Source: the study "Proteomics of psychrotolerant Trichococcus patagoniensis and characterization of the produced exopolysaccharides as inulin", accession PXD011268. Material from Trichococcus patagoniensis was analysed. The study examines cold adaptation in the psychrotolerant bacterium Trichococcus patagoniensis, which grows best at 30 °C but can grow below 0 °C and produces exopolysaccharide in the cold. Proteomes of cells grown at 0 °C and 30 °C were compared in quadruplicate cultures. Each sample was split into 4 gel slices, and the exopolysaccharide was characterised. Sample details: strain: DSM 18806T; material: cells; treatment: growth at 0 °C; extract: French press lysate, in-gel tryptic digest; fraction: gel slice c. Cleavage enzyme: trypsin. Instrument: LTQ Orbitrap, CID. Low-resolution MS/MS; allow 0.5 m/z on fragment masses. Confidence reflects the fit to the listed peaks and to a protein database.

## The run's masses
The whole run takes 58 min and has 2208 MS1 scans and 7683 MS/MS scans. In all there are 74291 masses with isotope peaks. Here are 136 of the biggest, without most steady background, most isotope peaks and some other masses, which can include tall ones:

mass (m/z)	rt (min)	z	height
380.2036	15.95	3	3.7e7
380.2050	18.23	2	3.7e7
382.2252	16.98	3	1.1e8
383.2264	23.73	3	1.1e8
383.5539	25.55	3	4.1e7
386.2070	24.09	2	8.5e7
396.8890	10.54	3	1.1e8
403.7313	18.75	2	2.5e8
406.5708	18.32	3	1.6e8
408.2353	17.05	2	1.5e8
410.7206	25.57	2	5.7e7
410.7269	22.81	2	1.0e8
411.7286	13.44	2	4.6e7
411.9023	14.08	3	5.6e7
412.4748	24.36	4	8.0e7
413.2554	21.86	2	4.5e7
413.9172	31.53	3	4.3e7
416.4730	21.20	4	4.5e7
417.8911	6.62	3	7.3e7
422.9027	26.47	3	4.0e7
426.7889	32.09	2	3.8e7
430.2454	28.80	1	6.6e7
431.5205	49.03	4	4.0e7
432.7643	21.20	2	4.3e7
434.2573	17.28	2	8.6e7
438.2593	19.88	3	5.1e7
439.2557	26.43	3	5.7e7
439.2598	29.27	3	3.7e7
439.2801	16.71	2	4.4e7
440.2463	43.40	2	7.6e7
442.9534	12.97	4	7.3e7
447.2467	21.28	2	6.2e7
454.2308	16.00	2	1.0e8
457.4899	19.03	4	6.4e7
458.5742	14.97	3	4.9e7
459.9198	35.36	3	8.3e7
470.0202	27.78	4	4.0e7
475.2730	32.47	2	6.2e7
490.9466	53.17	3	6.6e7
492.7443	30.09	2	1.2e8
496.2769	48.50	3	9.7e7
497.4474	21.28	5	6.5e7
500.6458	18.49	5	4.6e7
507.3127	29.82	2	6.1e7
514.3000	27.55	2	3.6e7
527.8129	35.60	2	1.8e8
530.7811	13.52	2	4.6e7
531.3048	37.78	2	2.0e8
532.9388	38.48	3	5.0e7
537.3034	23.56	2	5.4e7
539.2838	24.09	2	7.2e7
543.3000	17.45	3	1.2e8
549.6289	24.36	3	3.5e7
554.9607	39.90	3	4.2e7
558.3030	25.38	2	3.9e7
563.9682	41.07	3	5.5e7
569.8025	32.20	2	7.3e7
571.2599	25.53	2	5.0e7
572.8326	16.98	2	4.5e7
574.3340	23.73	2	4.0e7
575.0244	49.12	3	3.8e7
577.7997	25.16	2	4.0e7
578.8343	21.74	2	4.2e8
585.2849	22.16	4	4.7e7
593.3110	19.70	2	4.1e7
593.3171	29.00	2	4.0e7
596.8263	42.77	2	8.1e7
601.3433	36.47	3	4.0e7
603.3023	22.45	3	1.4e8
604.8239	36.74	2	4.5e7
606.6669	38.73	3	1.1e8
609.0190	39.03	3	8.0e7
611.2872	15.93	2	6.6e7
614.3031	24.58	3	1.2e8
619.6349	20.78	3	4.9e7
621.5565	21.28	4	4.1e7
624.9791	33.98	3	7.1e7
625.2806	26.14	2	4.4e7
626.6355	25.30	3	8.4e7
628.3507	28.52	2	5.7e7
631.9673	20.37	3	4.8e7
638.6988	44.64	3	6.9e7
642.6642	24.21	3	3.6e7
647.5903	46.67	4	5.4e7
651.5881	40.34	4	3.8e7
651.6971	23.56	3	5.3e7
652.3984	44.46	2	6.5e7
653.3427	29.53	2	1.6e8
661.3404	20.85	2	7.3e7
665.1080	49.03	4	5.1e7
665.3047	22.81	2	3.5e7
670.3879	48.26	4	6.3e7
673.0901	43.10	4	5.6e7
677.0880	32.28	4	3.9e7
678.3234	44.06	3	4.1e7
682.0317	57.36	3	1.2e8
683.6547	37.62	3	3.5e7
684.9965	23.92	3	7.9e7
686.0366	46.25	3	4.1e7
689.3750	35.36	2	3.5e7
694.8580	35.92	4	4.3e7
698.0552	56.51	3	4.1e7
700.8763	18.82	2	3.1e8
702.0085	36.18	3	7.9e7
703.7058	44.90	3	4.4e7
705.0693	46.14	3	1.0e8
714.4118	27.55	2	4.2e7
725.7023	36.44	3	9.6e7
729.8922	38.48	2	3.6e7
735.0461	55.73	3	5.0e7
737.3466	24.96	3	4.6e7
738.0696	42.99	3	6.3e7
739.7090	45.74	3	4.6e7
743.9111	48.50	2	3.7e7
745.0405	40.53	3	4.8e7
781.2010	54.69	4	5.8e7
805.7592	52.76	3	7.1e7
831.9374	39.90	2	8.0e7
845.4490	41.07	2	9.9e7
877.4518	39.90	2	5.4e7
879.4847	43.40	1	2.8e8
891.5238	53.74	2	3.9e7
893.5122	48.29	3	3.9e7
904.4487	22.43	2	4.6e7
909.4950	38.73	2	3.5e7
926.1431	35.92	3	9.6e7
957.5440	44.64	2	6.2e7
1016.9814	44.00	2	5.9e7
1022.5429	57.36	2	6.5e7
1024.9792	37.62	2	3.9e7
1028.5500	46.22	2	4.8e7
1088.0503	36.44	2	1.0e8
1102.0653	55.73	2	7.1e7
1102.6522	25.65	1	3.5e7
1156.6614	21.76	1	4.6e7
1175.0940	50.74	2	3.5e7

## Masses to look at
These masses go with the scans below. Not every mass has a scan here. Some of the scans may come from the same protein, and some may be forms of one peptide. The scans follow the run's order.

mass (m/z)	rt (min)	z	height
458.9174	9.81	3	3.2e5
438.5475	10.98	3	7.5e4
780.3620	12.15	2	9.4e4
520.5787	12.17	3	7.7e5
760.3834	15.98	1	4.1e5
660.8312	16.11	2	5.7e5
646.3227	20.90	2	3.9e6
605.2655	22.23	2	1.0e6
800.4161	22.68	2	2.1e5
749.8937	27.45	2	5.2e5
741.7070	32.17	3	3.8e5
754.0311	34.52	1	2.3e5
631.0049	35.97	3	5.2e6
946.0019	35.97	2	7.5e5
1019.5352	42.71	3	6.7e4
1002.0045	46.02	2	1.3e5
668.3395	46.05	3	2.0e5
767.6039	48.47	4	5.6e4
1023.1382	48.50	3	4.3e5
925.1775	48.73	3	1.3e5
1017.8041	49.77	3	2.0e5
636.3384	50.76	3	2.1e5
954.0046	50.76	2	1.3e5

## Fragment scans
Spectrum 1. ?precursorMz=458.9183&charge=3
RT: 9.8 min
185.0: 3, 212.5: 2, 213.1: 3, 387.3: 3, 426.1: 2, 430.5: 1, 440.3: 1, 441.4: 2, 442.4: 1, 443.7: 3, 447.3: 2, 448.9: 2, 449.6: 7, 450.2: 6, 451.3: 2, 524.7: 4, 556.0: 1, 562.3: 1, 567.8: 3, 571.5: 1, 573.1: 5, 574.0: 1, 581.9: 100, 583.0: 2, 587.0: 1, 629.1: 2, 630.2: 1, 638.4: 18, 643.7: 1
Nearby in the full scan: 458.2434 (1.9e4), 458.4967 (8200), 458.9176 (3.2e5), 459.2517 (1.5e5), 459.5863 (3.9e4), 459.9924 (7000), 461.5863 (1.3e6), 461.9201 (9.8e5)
Possible identities:
* VLNNSGAVKESTR (90%)
Source protein: LacI family transcriptional regulator (C8U37_11025, A0A2T5IJV6)
Peak labels: y11 2+ (581.9); y12 2+ (638.4); y10 2+ (524.7); b2 (213.1); a2 (185.0)

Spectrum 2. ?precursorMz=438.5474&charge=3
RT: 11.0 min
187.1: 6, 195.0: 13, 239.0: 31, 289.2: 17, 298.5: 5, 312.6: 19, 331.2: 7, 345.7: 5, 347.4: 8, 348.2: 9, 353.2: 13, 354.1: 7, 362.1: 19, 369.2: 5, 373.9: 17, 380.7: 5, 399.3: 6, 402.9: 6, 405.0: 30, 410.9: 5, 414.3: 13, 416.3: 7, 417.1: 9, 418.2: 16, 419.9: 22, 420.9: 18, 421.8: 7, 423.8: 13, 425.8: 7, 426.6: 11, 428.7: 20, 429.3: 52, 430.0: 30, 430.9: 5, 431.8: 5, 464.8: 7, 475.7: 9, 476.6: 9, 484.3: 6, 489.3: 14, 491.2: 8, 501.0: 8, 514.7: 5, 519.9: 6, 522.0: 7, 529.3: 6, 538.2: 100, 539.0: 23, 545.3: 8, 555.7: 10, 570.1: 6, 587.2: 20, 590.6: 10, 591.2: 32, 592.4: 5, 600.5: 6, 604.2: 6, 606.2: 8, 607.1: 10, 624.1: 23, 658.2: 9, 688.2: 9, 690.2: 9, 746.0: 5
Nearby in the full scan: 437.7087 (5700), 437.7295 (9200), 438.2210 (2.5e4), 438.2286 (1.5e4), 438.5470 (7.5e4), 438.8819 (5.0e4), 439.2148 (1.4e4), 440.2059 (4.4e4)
Possible identities:
* THFTHVDEATR (99%)
Source protein: Tagatose-6-phosphate kinase (C8U37_1322, A0A2T5I895)
Peak labels: y9 2+ (538.2); y5 (591.2); b2 (239.0); b5 (624.1); b7 2+ (419.9); b5 2+ (312.6); b6 2+ (362.1); y7 2+ (414.3); b6-H2O 2+ or y9-H2O 3+ (353.2); y10 2+ (607.1); y6 (690.2); y8 2+ (464.8); b8 2+ (484.3); b9 2+ (519.9); y6 2+ (345.7); y5 iso1 (592.4)

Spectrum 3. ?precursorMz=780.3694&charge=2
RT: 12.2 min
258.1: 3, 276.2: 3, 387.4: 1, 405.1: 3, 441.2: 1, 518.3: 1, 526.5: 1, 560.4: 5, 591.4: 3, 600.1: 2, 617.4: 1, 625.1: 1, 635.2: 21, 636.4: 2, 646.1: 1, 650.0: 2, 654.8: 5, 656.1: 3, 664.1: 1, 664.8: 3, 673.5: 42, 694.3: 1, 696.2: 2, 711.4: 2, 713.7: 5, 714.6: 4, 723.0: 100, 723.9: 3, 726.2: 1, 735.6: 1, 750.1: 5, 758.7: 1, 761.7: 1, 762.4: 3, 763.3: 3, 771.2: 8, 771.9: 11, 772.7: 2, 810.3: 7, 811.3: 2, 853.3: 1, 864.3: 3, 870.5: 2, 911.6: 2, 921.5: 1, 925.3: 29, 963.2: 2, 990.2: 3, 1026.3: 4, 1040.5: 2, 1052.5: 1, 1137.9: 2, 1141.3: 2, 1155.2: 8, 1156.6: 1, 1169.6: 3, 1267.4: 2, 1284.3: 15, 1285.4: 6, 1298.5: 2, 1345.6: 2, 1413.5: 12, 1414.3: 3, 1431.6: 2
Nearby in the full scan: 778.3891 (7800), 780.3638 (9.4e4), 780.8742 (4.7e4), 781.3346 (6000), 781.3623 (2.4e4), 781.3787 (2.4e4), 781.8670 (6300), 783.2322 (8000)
Possible identities:
* DVPERVNDTEEEK (99%)
Source protein: Putative PurR-regulated permease PerM (C8U37_103155, A0A2T5IPM9)
Peak labels: y12 2+ (723.0); y11 2+ (673.5); b8 (925.3); y5 (635.2); b11 (1284.3); b12 (1413.5); precursor-H2O 2+ (771.2); b7 (810.3); b11 iso1 (1285.4); y12-H2O 2+ (713.7); y9 2+ (560.4); y6 (750.1); b9 (1026.3); y2 (276.2); b12 iso1 (1414.3); y7 (864.3); y2-H2O (258.1); y3 (405.1); b6 (696.2); y8 (963.2); b7 iso1 (811.3)

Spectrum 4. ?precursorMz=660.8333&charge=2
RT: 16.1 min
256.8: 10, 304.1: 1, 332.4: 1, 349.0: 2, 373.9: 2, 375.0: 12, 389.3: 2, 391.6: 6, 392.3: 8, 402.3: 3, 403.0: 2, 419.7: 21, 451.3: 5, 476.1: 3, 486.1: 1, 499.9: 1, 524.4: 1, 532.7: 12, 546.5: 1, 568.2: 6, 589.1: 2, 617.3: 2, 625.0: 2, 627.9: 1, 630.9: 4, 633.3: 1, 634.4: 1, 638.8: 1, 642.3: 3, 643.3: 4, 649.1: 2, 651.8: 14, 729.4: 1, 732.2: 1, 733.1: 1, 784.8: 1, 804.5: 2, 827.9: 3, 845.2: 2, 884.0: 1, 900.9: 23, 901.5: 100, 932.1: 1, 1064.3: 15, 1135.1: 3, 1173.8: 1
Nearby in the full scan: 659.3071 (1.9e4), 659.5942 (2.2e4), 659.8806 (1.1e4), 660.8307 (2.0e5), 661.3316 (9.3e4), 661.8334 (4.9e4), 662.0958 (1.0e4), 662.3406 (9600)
Possible identities:
* ANAYPSQLSGGQK (99%)
Source protein: D-methionine transport system ATP-binding protein (C8U37_11721, A0A2T5IF30)
Peak labels: y9 (901.5); b4 (419.7); y10 (1064.3); precursor-H2O 2+ (651.8); y10 2+ (532.7); b3 (256.8); a4 (392.3); y11 2+ (568.2); y9 2+ (451.3); y5 (476.1); y8 (804.5); b4-NH3 (403.0)

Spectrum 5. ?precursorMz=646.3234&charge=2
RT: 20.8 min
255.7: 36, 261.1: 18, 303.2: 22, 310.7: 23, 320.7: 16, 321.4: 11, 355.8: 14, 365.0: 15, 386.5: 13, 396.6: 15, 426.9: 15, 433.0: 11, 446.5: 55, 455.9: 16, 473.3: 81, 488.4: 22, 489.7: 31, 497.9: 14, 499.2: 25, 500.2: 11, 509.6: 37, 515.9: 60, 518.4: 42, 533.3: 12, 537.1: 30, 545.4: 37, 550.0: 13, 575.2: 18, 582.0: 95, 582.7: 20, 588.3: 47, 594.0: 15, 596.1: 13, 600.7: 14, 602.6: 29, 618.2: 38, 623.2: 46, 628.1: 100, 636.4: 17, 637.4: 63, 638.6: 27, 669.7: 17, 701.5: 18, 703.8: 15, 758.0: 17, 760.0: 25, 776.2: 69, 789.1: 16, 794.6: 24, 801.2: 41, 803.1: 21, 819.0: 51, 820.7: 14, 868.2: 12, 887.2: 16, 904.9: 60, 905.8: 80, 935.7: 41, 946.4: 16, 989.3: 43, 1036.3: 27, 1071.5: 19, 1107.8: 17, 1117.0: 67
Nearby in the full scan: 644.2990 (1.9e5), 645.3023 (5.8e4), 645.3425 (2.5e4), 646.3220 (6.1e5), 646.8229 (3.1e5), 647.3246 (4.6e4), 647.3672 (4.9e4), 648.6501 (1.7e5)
Possible identities:
* AIAMESTDGLQR (99%)
Source protein: ATP synthase subunit beta (atpD, A0A2T5IN88)
Peak labels: y4 (473.3); y7 (776.2); precursor-H2O 2+ (637.4); b5 (515.9); y5 (588.3); b10 (989.3); b8-H2O (801.2); y9 (1036.3); y2 (303.2)

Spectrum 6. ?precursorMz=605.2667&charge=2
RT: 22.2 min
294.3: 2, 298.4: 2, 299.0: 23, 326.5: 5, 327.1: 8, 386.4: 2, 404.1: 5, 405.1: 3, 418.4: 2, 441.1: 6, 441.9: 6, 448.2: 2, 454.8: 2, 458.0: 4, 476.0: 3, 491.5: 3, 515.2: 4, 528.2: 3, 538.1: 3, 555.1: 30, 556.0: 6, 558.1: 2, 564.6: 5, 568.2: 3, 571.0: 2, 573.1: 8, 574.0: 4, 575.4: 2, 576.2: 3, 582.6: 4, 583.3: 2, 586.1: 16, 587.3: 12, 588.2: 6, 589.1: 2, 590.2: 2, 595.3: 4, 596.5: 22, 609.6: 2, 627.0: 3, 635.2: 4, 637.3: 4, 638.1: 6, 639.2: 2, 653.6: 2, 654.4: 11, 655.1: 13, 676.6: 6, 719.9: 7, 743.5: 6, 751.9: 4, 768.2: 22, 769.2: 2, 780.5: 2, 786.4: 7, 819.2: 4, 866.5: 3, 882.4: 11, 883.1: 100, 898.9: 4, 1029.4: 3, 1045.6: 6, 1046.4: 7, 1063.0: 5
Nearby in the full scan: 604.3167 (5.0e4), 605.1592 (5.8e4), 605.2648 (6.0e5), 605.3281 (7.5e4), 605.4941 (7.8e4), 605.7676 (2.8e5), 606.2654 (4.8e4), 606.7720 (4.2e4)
Possible identities:
* YYDNVNFM[Oxidation]K (99%)
Source protein: Glycogen synthase (glgA, A0A2T5IN53)
Peak labels: y7 (883.1); y4 (555.1); a2 (299.0); precursor-H2O 2+ (596.5); y6 (768.2); b5 (655.1); y5 (654.4); b2 (327.1); y3 (441.1); b5-NH3 (638.1); b5-NH3 iso1 (639.2)

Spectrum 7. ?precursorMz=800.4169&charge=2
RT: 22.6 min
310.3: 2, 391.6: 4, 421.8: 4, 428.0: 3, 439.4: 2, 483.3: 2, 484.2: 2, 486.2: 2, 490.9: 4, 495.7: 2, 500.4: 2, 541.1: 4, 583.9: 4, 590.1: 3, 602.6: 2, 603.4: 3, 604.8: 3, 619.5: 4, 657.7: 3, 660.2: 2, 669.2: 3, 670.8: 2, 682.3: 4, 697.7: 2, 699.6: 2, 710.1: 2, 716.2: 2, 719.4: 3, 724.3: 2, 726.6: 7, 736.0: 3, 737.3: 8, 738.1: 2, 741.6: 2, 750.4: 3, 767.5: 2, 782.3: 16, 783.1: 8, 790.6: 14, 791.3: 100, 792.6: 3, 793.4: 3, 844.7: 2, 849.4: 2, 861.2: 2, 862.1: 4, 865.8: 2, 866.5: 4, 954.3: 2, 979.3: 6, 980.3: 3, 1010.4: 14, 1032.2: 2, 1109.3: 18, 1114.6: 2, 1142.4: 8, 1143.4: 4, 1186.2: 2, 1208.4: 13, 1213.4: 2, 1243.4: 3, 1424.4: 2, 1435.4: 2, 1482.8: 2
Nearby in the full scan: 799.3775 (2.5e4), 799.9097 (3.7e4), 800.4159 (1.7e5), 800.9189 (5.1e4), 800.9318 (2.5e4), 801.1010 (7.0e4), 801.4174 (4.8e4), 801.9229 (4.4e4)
Possible identities:
* VTREPVQTVVVEDE (95%)
Source protein: Putative hemolysin (C8U37_11752, A0A2T5IF93)
Peak labels: precursor-H2O 2+ (791.3); b10 (1109.3); a7 (782.3); b9 (1010.4); b11 (1208.4); y4 (490.9); b6 (682.3); y5 (590.1); y11 (1243.4); b4 (486.2)

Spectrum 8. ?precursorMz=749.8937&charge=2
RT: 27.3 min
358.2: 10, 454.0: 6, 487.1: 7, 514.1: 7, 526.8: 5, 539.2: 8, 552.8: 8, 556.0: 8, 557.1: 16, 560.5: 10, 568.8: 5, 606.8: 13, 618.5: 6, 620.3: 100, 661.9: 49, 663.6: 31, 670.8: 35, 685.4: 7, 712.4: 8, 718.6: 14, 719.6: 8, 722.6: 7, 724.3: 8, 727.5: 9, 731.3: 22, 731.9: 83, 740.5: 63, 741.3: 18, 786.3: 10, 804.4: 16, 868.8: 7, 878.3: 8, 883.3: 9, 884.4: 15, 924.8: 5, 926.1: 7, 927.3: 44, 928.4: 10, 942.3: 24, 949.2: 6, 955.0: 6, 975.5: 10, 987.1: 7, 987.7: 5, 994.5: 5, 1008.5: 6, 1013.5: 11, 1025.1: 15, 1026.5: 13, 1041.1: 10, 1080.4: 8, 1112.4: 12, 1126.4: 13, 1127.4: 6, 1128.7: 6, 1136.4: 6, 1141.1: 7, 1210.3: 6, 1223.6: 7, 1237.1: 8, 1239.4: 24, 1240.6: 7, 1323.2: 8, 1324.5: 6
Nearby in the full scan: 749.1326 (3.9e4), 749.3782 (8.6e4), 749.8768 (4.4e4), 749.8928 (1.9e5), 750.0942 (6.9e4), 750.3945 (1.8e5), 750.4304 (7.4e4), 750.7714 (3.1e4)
Possible identities:
* GTTPTVNDIIENPK (90%)
Source protein: Lipoprotein (C8U37_11719, A0A2T5IF23)
Peak labels: y11 2+ (620.3); precursor-H2O 2+ (740.5); y12-H2O 2+ (661.9); y12 2+ (670.8); y8 (942.3); y11 (1239.4); b6 (557.1); y3 (358.2); b8 (786.3); b6-H2O (539.2); y11 iso1 (1240.6); y4 (487.1); a13 (1324.5); b10-H2O (994.5)

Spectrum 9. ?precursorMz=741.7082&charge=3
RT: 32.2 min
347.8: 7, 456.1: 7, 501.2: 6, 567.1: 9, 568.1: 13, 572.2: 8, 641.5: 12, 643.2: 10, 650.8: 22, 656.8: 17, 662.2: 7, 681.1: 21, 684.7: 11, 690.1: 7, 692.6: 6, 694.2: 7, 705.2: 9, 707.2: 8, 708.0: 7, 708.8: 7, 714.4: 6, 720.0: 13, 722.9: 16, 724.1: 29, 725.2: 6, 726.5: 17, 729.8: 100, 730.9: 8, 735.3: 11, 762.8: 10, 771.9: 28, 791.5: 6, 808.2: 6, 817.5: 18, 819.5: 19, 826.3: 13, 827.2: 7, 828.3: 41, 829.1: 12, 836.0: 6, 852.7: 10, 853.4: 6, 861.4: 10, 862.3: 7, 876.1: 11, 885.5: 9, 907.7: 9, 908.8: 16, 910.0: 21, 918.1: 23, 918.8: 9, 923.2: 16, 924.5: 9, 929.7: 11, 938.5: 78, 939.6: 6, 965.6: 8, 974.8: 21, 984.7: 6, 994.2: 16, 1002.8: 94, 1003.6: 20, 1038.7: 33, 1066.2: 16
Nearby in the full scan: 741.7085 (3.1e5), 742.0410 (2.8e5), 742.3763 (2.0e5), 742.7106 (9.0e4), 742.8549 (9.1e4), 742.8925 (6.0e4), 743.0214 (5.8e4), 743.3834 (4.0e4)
Possible identities:
* FAEGYLKEQSM[Oxidation]STYAILQK (99%)
Source protein: Putative Zn-dependent peptidase (C8U37_10733, A0A2T5ILG5)
Peak labels: y17 2+ (1002.8); y16 2+ (938.5); y14 2+ (828.3); b18 2+ or y18 2+ (1038.7); y13 2+ (771.9); b11 2+ (650.8); y15 2+ (910.0); b6 (681.1); b17 2+ (974.8); b9 (1066.2); y8 (923.2); b14 2+ (826.3); b5 (568.1); y6 (735.3); y11 2+ (643.2); b16 2+ (918.8); y5 (572.2); b3 (347.8); b12 2+ (694.2); y4 (501.2)

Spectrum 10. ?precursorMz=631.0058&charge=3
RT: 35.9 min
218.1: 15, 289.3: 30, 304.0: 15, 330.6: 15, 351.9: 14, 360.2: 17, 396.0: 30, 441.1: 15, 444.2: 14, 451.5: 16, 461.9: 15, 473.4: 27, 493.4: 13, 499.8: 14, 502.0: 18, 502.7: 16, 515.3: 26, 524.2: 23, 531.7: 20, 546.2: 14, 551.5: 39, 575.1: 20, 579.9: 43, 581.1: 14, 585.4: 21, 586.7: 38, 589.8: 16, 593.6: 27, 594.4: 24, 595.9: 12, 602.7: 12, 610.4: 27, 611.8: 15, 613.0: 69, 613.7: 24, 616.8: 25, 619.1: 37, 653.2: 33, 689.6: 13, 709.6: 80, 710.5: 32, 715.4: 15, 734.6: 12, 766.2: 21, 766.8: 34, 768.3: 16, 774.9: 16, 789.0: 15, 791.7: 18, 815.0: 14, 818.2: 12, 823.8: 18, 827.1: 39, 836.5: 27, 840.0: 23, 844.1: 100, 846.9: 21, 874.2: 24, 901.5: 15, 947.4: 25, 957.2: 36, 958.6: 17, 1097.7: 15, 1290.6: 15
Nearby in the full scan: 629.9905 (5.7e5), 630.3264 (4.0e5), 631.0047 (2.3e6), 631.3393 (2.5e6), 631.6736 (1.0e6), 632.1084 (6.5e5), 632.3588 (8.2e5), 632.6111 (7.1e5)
Possible identities:
* GYQLVQEKTEELLNAR (99%)
Source protein: Glycogen synthase (glgA, A0A2T5IN53)
Peak labels: b12 2+ (709.6); b10-H2O 2+ (579.9); y14-H2O 2+ (827.1); y5 (586.7); b13 2+ (766.8); b11 2+ (653.2); y14 2+ (836.5); y4 or y8 2+ (473.4); y13 3+ or b9-H2O 2+ (515.3); b14 2+ (823.8); y3 (360.2); y6 or y12 2+ (715.4); b6 (689.6)

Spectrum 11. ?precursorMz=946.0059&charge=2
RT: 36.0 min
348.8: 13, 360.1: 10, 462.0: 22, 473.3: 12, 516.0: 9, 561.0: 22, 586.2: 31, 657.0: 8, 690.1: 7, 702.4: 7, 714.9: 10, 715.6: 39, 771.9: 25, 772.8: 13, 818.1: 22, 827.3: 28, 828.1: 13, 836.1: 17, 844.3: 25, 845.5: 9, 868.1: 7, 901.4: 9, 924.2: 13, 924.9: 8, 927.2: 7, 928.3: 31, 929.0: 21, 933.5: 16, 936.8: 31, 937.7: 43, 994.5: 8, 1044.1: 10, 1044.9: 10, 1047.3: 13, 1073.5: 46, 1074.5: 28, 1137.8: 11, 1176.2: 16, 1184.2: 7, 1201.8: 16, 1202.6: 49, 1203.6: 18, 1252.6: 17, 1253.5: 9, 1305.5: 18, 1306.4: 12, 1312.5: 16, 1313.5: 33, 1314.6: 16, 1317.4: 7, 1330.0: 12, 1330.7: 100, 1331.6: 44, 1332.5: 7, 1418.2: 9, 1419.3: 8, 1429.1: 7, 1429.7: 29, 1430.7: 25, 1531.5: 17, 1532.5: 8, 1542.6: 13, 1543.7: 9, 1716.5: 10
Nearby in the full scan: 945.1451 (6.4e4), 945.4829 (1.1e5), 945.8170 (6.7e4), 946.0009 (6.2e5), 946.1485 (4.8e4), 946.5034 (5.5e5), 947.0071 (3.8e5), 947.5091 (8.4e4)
Same neutral mass as scan 10, in a different charge state and at about the same time. Shared peaks include scan 10's y3, y5 and y14 2+.
Possible identities:
* GYQLVQEKTEELLNAR (99%)
Source protein: Glycogen synthase (glgA, A0A2T5IN53)
Peak labels: y11 (1330.7); y10 (1202.6); y9 (1073.5); y11 iso1 (1331.6); precursor-NH3 2+ (937.7); y12 2+ or y6 (715.6); y11-NH3 (1313.5); precursor-H2O 2+ (936.8); b8-H2O or y8-NH3 (928.3); y5 (586.2); y12 (1429.7); y9 iso1 (1074.5); y12 iso1 (1430.7); y13 2+ (771.9); y7 (844.3); b5 (561.0); b7 (818.1); b4 (462.0); y10 iso1 (1203.6); b11 (1305.5); y14 2+ (836.1); b13 (1531.5); y11-H2O (1312.5); y11-NH3 iso1 (1314.6); b10 (1176.2); b9 (1047.3); b3 (348.8); y13 (1542.6); y4 or y8 2+ (473.3); b11 iso1 (1306.4); y3 (360.1); y7 iso1 (845.5); y13 iso1 (1543.7); b13 iso1 (1532.5); y11-H2O 2+ (657.0); y8-H2O (927.2)

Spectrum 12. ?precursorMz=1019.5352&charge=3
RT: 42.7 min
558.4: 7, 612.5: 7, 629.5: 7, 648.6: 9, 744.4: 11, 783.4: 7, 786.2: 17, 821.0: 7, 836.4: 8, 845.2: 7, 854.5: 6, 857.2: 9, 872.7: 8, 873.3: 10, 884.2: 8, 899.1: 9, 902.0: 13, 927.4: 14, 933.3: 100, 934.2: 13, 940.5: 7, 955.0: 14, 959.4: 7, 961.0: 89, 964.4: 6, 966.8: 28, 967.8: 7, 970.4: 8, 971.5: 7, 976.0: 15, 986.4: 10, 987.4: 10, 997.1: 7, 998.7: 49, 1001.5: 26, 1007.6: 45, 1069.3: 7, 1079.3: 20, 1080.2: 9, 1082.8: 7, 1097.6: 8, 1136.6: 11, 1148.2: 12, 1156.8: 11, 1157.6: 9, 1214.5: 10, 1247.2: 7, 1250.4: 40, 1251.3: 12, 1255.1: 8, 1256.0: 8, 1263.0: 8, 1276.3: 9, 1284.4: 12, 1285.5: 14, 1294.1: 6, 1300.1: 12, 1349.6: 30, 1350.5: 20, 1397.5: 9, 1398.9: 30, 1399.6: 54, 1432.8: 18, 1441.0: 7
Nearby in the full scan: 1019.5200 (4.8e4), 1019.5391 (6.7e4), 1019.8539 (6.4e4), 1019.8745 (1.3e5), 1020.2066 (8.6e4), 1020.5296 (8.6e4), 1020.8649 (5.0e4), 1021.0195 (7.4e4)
Possible identities:
* GTTPTVNDIIENPKNISFEELDAAQIAR (99%)
Source protein: Lipoprotein (C8U37_11719, A0A2T5IF23)
Peak labels: y25 3+ (933.3); y25 2+ (1399.6); b23 2+ or y22 2+ (1250.4); y12 (1349.6); y19 2+ (1079.3); b27-H2O 2+ (1432.8); b8 (786.2); b24 2+ (1285.5); y16 2+ (902.0); b21-H2O 2+ (1148.2); y23 2+ (1300.1); y7 (744.4); b22 2+ (1214.5); y9 (986.4); y8 (857.2); y6 (629.5); b16 2+ (854.5)

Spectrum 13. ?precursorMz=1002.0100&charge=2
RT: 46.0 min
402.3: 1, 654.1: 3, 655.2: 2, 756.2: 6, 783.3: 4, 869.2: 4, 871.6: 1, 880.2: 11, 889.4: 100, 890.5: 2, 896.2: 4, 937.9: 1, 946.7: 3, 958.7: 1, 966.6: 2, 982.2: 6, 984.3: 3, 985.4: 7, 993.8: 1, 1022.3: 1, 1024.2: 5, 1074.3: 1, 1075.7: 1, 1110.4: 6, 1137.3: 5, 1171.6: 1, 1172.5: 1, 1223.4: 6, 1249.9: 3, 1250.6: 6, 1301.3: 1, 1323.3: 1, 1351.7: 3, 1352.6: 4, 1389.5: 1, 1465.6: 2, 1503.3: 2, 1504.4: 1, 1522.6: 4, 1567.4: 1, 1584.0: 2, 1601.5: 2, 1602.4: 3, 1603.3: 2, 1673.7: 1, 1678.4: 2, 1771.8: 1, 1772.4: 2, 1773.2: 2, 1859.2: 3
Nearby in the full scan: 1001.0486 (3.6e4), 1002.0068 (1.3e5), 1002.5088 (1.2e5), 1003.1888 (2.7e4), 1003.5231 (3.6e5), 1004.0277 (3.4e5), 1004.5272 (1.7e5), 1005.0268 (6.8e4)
Possible identities:
* TSTDAEEVLENAELVAVGR (90%)
Source protein: 2,4-dienoyl-CoA reductase-like NADH-dependent reductase (Old Yellow Enzyme family) (C8U37_10659, A0A2T5IM90)
Peak labels: b9 (946.7); b15 iso1 (1602.4); b15 (1601.5); y4 (402.3)

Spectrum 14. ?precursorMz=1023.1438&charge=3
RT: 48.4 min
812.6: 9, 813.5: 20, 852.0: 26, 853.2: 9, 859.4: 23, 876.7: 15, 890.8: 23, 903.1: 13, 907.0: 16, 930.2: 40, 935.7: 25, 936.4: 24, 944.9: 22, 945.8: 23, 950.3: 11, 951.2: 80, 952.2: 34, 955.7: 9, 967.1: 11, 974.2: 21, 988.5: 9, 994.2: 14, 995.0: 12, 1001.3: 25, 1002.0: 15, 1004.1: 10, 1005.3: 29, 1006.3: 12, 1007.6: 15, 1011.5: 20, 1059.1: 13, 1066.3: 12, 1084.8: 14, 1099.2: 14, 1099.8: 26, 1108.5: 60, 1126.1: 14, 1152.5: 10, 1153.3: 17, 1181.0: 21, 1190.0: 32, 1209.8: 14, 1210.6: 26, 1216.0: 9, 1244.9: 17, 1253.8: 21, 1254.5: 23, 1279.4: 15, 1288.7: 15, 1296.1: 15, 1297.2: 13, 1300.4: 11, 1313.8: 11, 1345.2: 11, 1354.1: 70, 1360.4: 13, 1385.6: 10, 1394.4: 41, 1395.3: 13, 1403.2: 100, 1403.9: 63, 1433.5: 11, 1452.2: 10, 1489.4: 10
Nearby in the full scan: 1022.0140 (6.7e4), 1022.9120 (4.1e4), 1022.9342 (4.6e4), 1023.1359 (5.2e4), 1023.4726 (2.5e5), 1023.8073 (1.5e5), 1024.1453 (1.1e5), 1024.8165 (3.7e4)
Possible identities:
* EAM[Oxidation]SSDFSWKEPAKDYLDVYQSLVNE (99%)
Source protein: Glycogen synthase (glgA, A0A2T5IN53)
Peak labels: y8 (951.2); b23 2+ (1354.1); b24 2+ (1403.9); b19 2+ (1108.5); y8 iso1 (952.2); b20 2+ (1190.0); b16 2+ (944.9); y18 2+ (1099.2); b18 2+ (1059.1); y20 2+ (1216.0)

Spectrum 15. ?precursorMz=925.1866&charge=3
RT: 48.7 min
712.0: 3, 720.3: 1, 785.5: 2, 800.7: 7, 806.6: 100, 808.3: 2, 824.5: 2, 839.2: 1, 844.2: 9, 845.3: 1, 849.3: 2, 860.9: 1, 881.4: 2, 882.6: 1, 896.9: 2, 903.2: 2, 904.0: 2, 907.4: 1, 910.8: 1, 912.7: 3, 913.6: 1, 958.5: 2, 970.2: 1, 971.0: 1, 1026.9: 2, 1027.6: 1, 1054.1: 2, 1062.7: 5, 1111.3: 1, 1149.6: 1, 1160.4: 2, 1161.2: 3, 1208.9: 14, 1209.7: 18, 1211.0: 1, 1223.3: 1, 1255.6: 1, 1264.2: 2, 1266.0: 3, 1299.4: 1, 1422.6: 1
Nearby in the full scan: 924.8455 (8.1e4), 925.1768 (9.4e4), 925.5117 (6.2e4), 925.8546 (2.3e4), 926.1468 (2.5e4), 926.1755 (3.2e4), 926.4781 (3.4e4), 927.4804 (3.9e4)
Possible identities: no reliable match

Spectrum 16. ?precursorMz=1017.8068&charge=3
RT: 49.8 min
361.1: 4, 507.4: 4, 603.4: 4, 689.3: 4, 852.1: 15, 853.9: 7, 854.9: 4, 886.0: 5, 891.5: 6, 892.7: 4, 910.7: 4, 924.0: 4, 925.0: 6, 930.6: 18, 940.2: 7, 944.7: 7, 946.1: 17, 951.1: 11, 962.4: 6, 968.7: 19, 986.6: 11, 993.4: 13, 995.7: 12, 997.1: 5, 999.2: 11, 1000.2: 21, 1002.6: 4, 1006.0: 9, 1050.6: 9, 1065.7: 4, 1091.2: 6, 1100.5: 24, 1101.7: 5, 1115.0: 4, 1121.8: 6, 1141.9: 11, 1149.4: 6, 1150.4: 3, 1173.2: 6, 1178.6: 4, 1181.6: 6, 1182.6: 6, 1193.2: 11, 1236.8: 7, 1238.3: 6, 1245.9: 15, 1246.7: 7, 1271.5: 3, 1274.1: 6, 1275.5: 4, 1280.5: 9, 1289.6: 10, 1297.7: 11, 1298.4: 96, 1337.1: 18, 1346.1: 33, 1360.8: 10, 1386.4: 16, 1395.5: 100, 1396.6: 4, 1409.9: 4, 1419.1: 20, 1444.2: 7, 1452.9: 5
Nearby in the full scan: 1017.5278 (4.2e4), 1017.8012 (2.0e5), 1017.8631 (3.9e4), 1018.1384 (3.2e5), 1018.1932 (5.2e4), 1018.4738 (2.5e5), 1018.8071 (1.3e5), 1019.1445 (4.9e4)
Against scan 14, the neutral mass is about 16.01 Da lighter. Moved by the same mass, divided by the ion's charge: scan 14's b18 2+ to 1050.6, b19 2+ to 1100.5, b23 2+ to 1346.1.
Possible identities:
* EAMSSDFSWKEPAKDYLDVYQSLVNE (99%)
Source protein: Glycogen synthase (glgA, A0A2T5IN53)
Peak labels: b24 2+ or b12 (1395.5); b11 (1298.4); b23 2+ (1346.1); b19 2+ (1100.5); b25 3+ or y25-H2O 3+ (968.7); b23-H2O 2+ (1337.1); b24 3+ (930.6); b24-H2O 2+ (1386.4); b21 2+ (1245.9); y7 (852.1); b17 2+ (993.4); y8 or y24 3+ (951.1); y23 2+ (1360.8); b22 2+ (1289.6); b22-H2O 2+ or b11-H2O (1280.5); y17 2+ (1006.0); b18 2+ (1050.6); y3 (361.1); y6 (689.3)

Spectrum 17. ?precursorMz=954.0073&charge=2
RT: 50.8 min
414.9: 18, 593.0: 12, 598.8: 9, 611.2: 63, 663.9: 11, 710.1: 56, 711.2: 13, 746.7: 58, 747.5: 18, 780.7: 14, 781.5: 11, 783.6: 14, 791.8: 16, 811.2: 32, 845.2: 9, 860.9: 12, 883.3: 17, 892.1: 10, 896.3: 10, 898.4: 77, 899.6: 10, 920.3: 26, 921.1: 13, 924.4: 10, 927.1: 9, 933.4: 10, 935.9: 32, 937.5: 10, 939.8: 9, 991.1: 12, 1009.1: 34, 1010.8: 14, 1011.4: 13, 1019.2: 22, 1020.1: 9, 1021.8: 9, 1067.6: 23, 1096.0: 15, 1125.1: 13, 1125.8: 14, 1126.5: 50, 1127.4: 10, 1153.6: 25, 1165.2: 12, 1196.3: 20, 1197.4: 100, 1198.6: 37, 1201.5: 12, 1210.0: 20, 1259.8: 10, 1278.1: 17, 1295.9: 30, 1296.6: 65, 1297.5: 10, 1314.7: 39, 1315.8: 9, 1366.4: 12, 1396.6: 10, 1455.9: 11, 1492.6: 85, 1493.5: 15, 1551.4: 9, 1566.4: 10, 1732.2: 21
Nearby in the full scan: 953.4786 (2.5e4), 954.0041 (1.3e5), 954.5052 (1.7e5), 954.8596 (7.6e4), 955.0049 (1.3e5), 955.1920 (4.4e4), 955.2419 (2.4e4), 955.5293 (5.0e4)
Possible identities:
* VSLDPVVADISSLC[Carbamidomethyl]LYR (99%)
Source protein: Type IV pilus assembly protein PilM (C8U37_102109, A0A2T5IQB4)
Peak labels: y10 (1197.4); y13 (1492.6); y7 (898.4); y11 or b13 (1296.6); y4 or b6 (611.2); y13 2+ (746.7); b7 (710.1); y9 (1126.5); b10 (1009.1); y6 (811.2); b4 (414.9); y13 iso1 (1493.5); y8 (1011.4); b7 iso1 (711.2); y4-H2O or b6-H2O (593.0); y15 2+ (860.9); b9 (896.3); y9 iso1 (1127.4)

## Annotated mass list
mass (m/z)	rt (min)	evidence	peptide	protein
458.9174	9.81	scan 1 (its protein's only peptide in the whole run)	VLNNSGAVKESTR	LacI family transcriptional regulator (A0A2T5IJV6) (rests on one peptide)
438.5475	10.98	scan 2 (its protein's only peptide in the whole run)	THFTHVDEATR	Tagatose-6-phosphate kinase (A0A2T5I895) (rests on one peptide)
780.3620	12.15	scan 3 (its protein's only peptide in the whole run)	DVPERVNDTEEEK	Putative PurR-regulated permease PerM (A0A2T5IPM9) (rests on one peptide)
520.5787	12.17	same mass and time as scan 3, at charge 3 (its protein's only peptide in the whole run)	DVPERVNDTEEEK	Putative PurR-regulated permease PerM (A0A2T5IPM9) (rests on one peptide)
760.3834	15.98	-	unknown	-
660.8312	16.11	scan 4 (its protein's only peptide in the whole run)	ANAYPSQLSGGQK	D-methionine transport system ATP-binding protein (A0A2T5IF30) (rests on one peptide)
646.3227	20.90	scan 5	AIAMESTDGLQR	atpD
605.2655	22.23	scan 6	YYDNVNFM[Oxidation]K	glgA
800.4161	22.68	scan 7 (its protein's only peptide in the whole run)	VTREPVQTVVVEDE	Putative hemolysin (A0A2T5IF93) (rests on one peptide)
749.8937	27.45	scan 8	GTTPTVNDIIENPK	Lipoprotein (A0A2T5IF23)
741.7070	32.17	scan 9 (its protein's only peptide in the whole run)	FAEGYLKEQSM[Oxidation]STYAILQK	Putative Zn-dependent peptidase (A0A2T5ILG5) (rests on one peptide)
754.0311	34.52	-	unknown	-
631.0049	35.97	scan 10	GYQLVQEKTEELLNAR	glgA
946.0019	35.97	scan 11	GYQLVQEKTEELLNAR	glgA
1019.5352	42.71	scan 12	GTTPTVNDIIENPKNISFEELDAAQIAR	Lipoprotein (A0A2T5IF23)
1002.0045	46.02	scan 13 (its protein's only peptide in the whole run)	TSTDAEEVLENAELVAVGR	2,4-dienoyl-CoA reductase-like NADH-dependent reductase (Old Yellow Enzyme family) (A0A2T5IM90) (rests on one peptide)
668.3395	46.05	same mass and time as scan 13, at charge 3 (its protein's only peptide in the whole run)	TSTDAEEVLENAELVAVGR	2,4-dienoyl-CoA reductase-like NADH-dependent reductase (Old Yellow Enzyme family) (A0A2T5IM90) (rests on one peptide)
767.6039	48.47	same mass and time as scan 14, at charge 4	EAM[Oxidation]SSDFSWKEPAKDYLDVYQSLVNE	glgA
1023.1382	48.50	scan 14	EAM[Oxidation]SSDFSWKEPAKDYLDVYQSLVNE	glgA
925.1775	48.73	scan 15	unknown	-
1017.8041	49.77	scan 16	EAMSSDFSWKEPAKDYLDVYQSLVNE	glgA
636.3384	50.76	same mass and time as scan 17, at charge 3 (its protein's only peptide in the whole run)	VSLDPVVADISSLC[Carbamidomethyl]LYR	Type IV pilus assembly protein PilM (A0A2T5IQB4) (rests on one peptide)
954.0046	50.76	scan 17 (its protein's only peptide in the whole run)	VSLDPVVADISSLC[Carbamidomethyl]LYR	Type IV pilus assembly protein PilM (A0A2T5IQB4) (rests on one peptide)

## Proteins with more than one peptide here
- Scans 6, 10, 11, 14 and 16: 3 peptides of Glycogen synthase (glgA, A0A2T5IN53). These scans cover residues 194-202, 307-322 and 454-479 of its 479 residues.
- Scans 8 and 12: 2 peptides of Lipoprotein (C8U37_11719, A0A2T5IF23). These scans cover residues 170-197 of its 284 residues.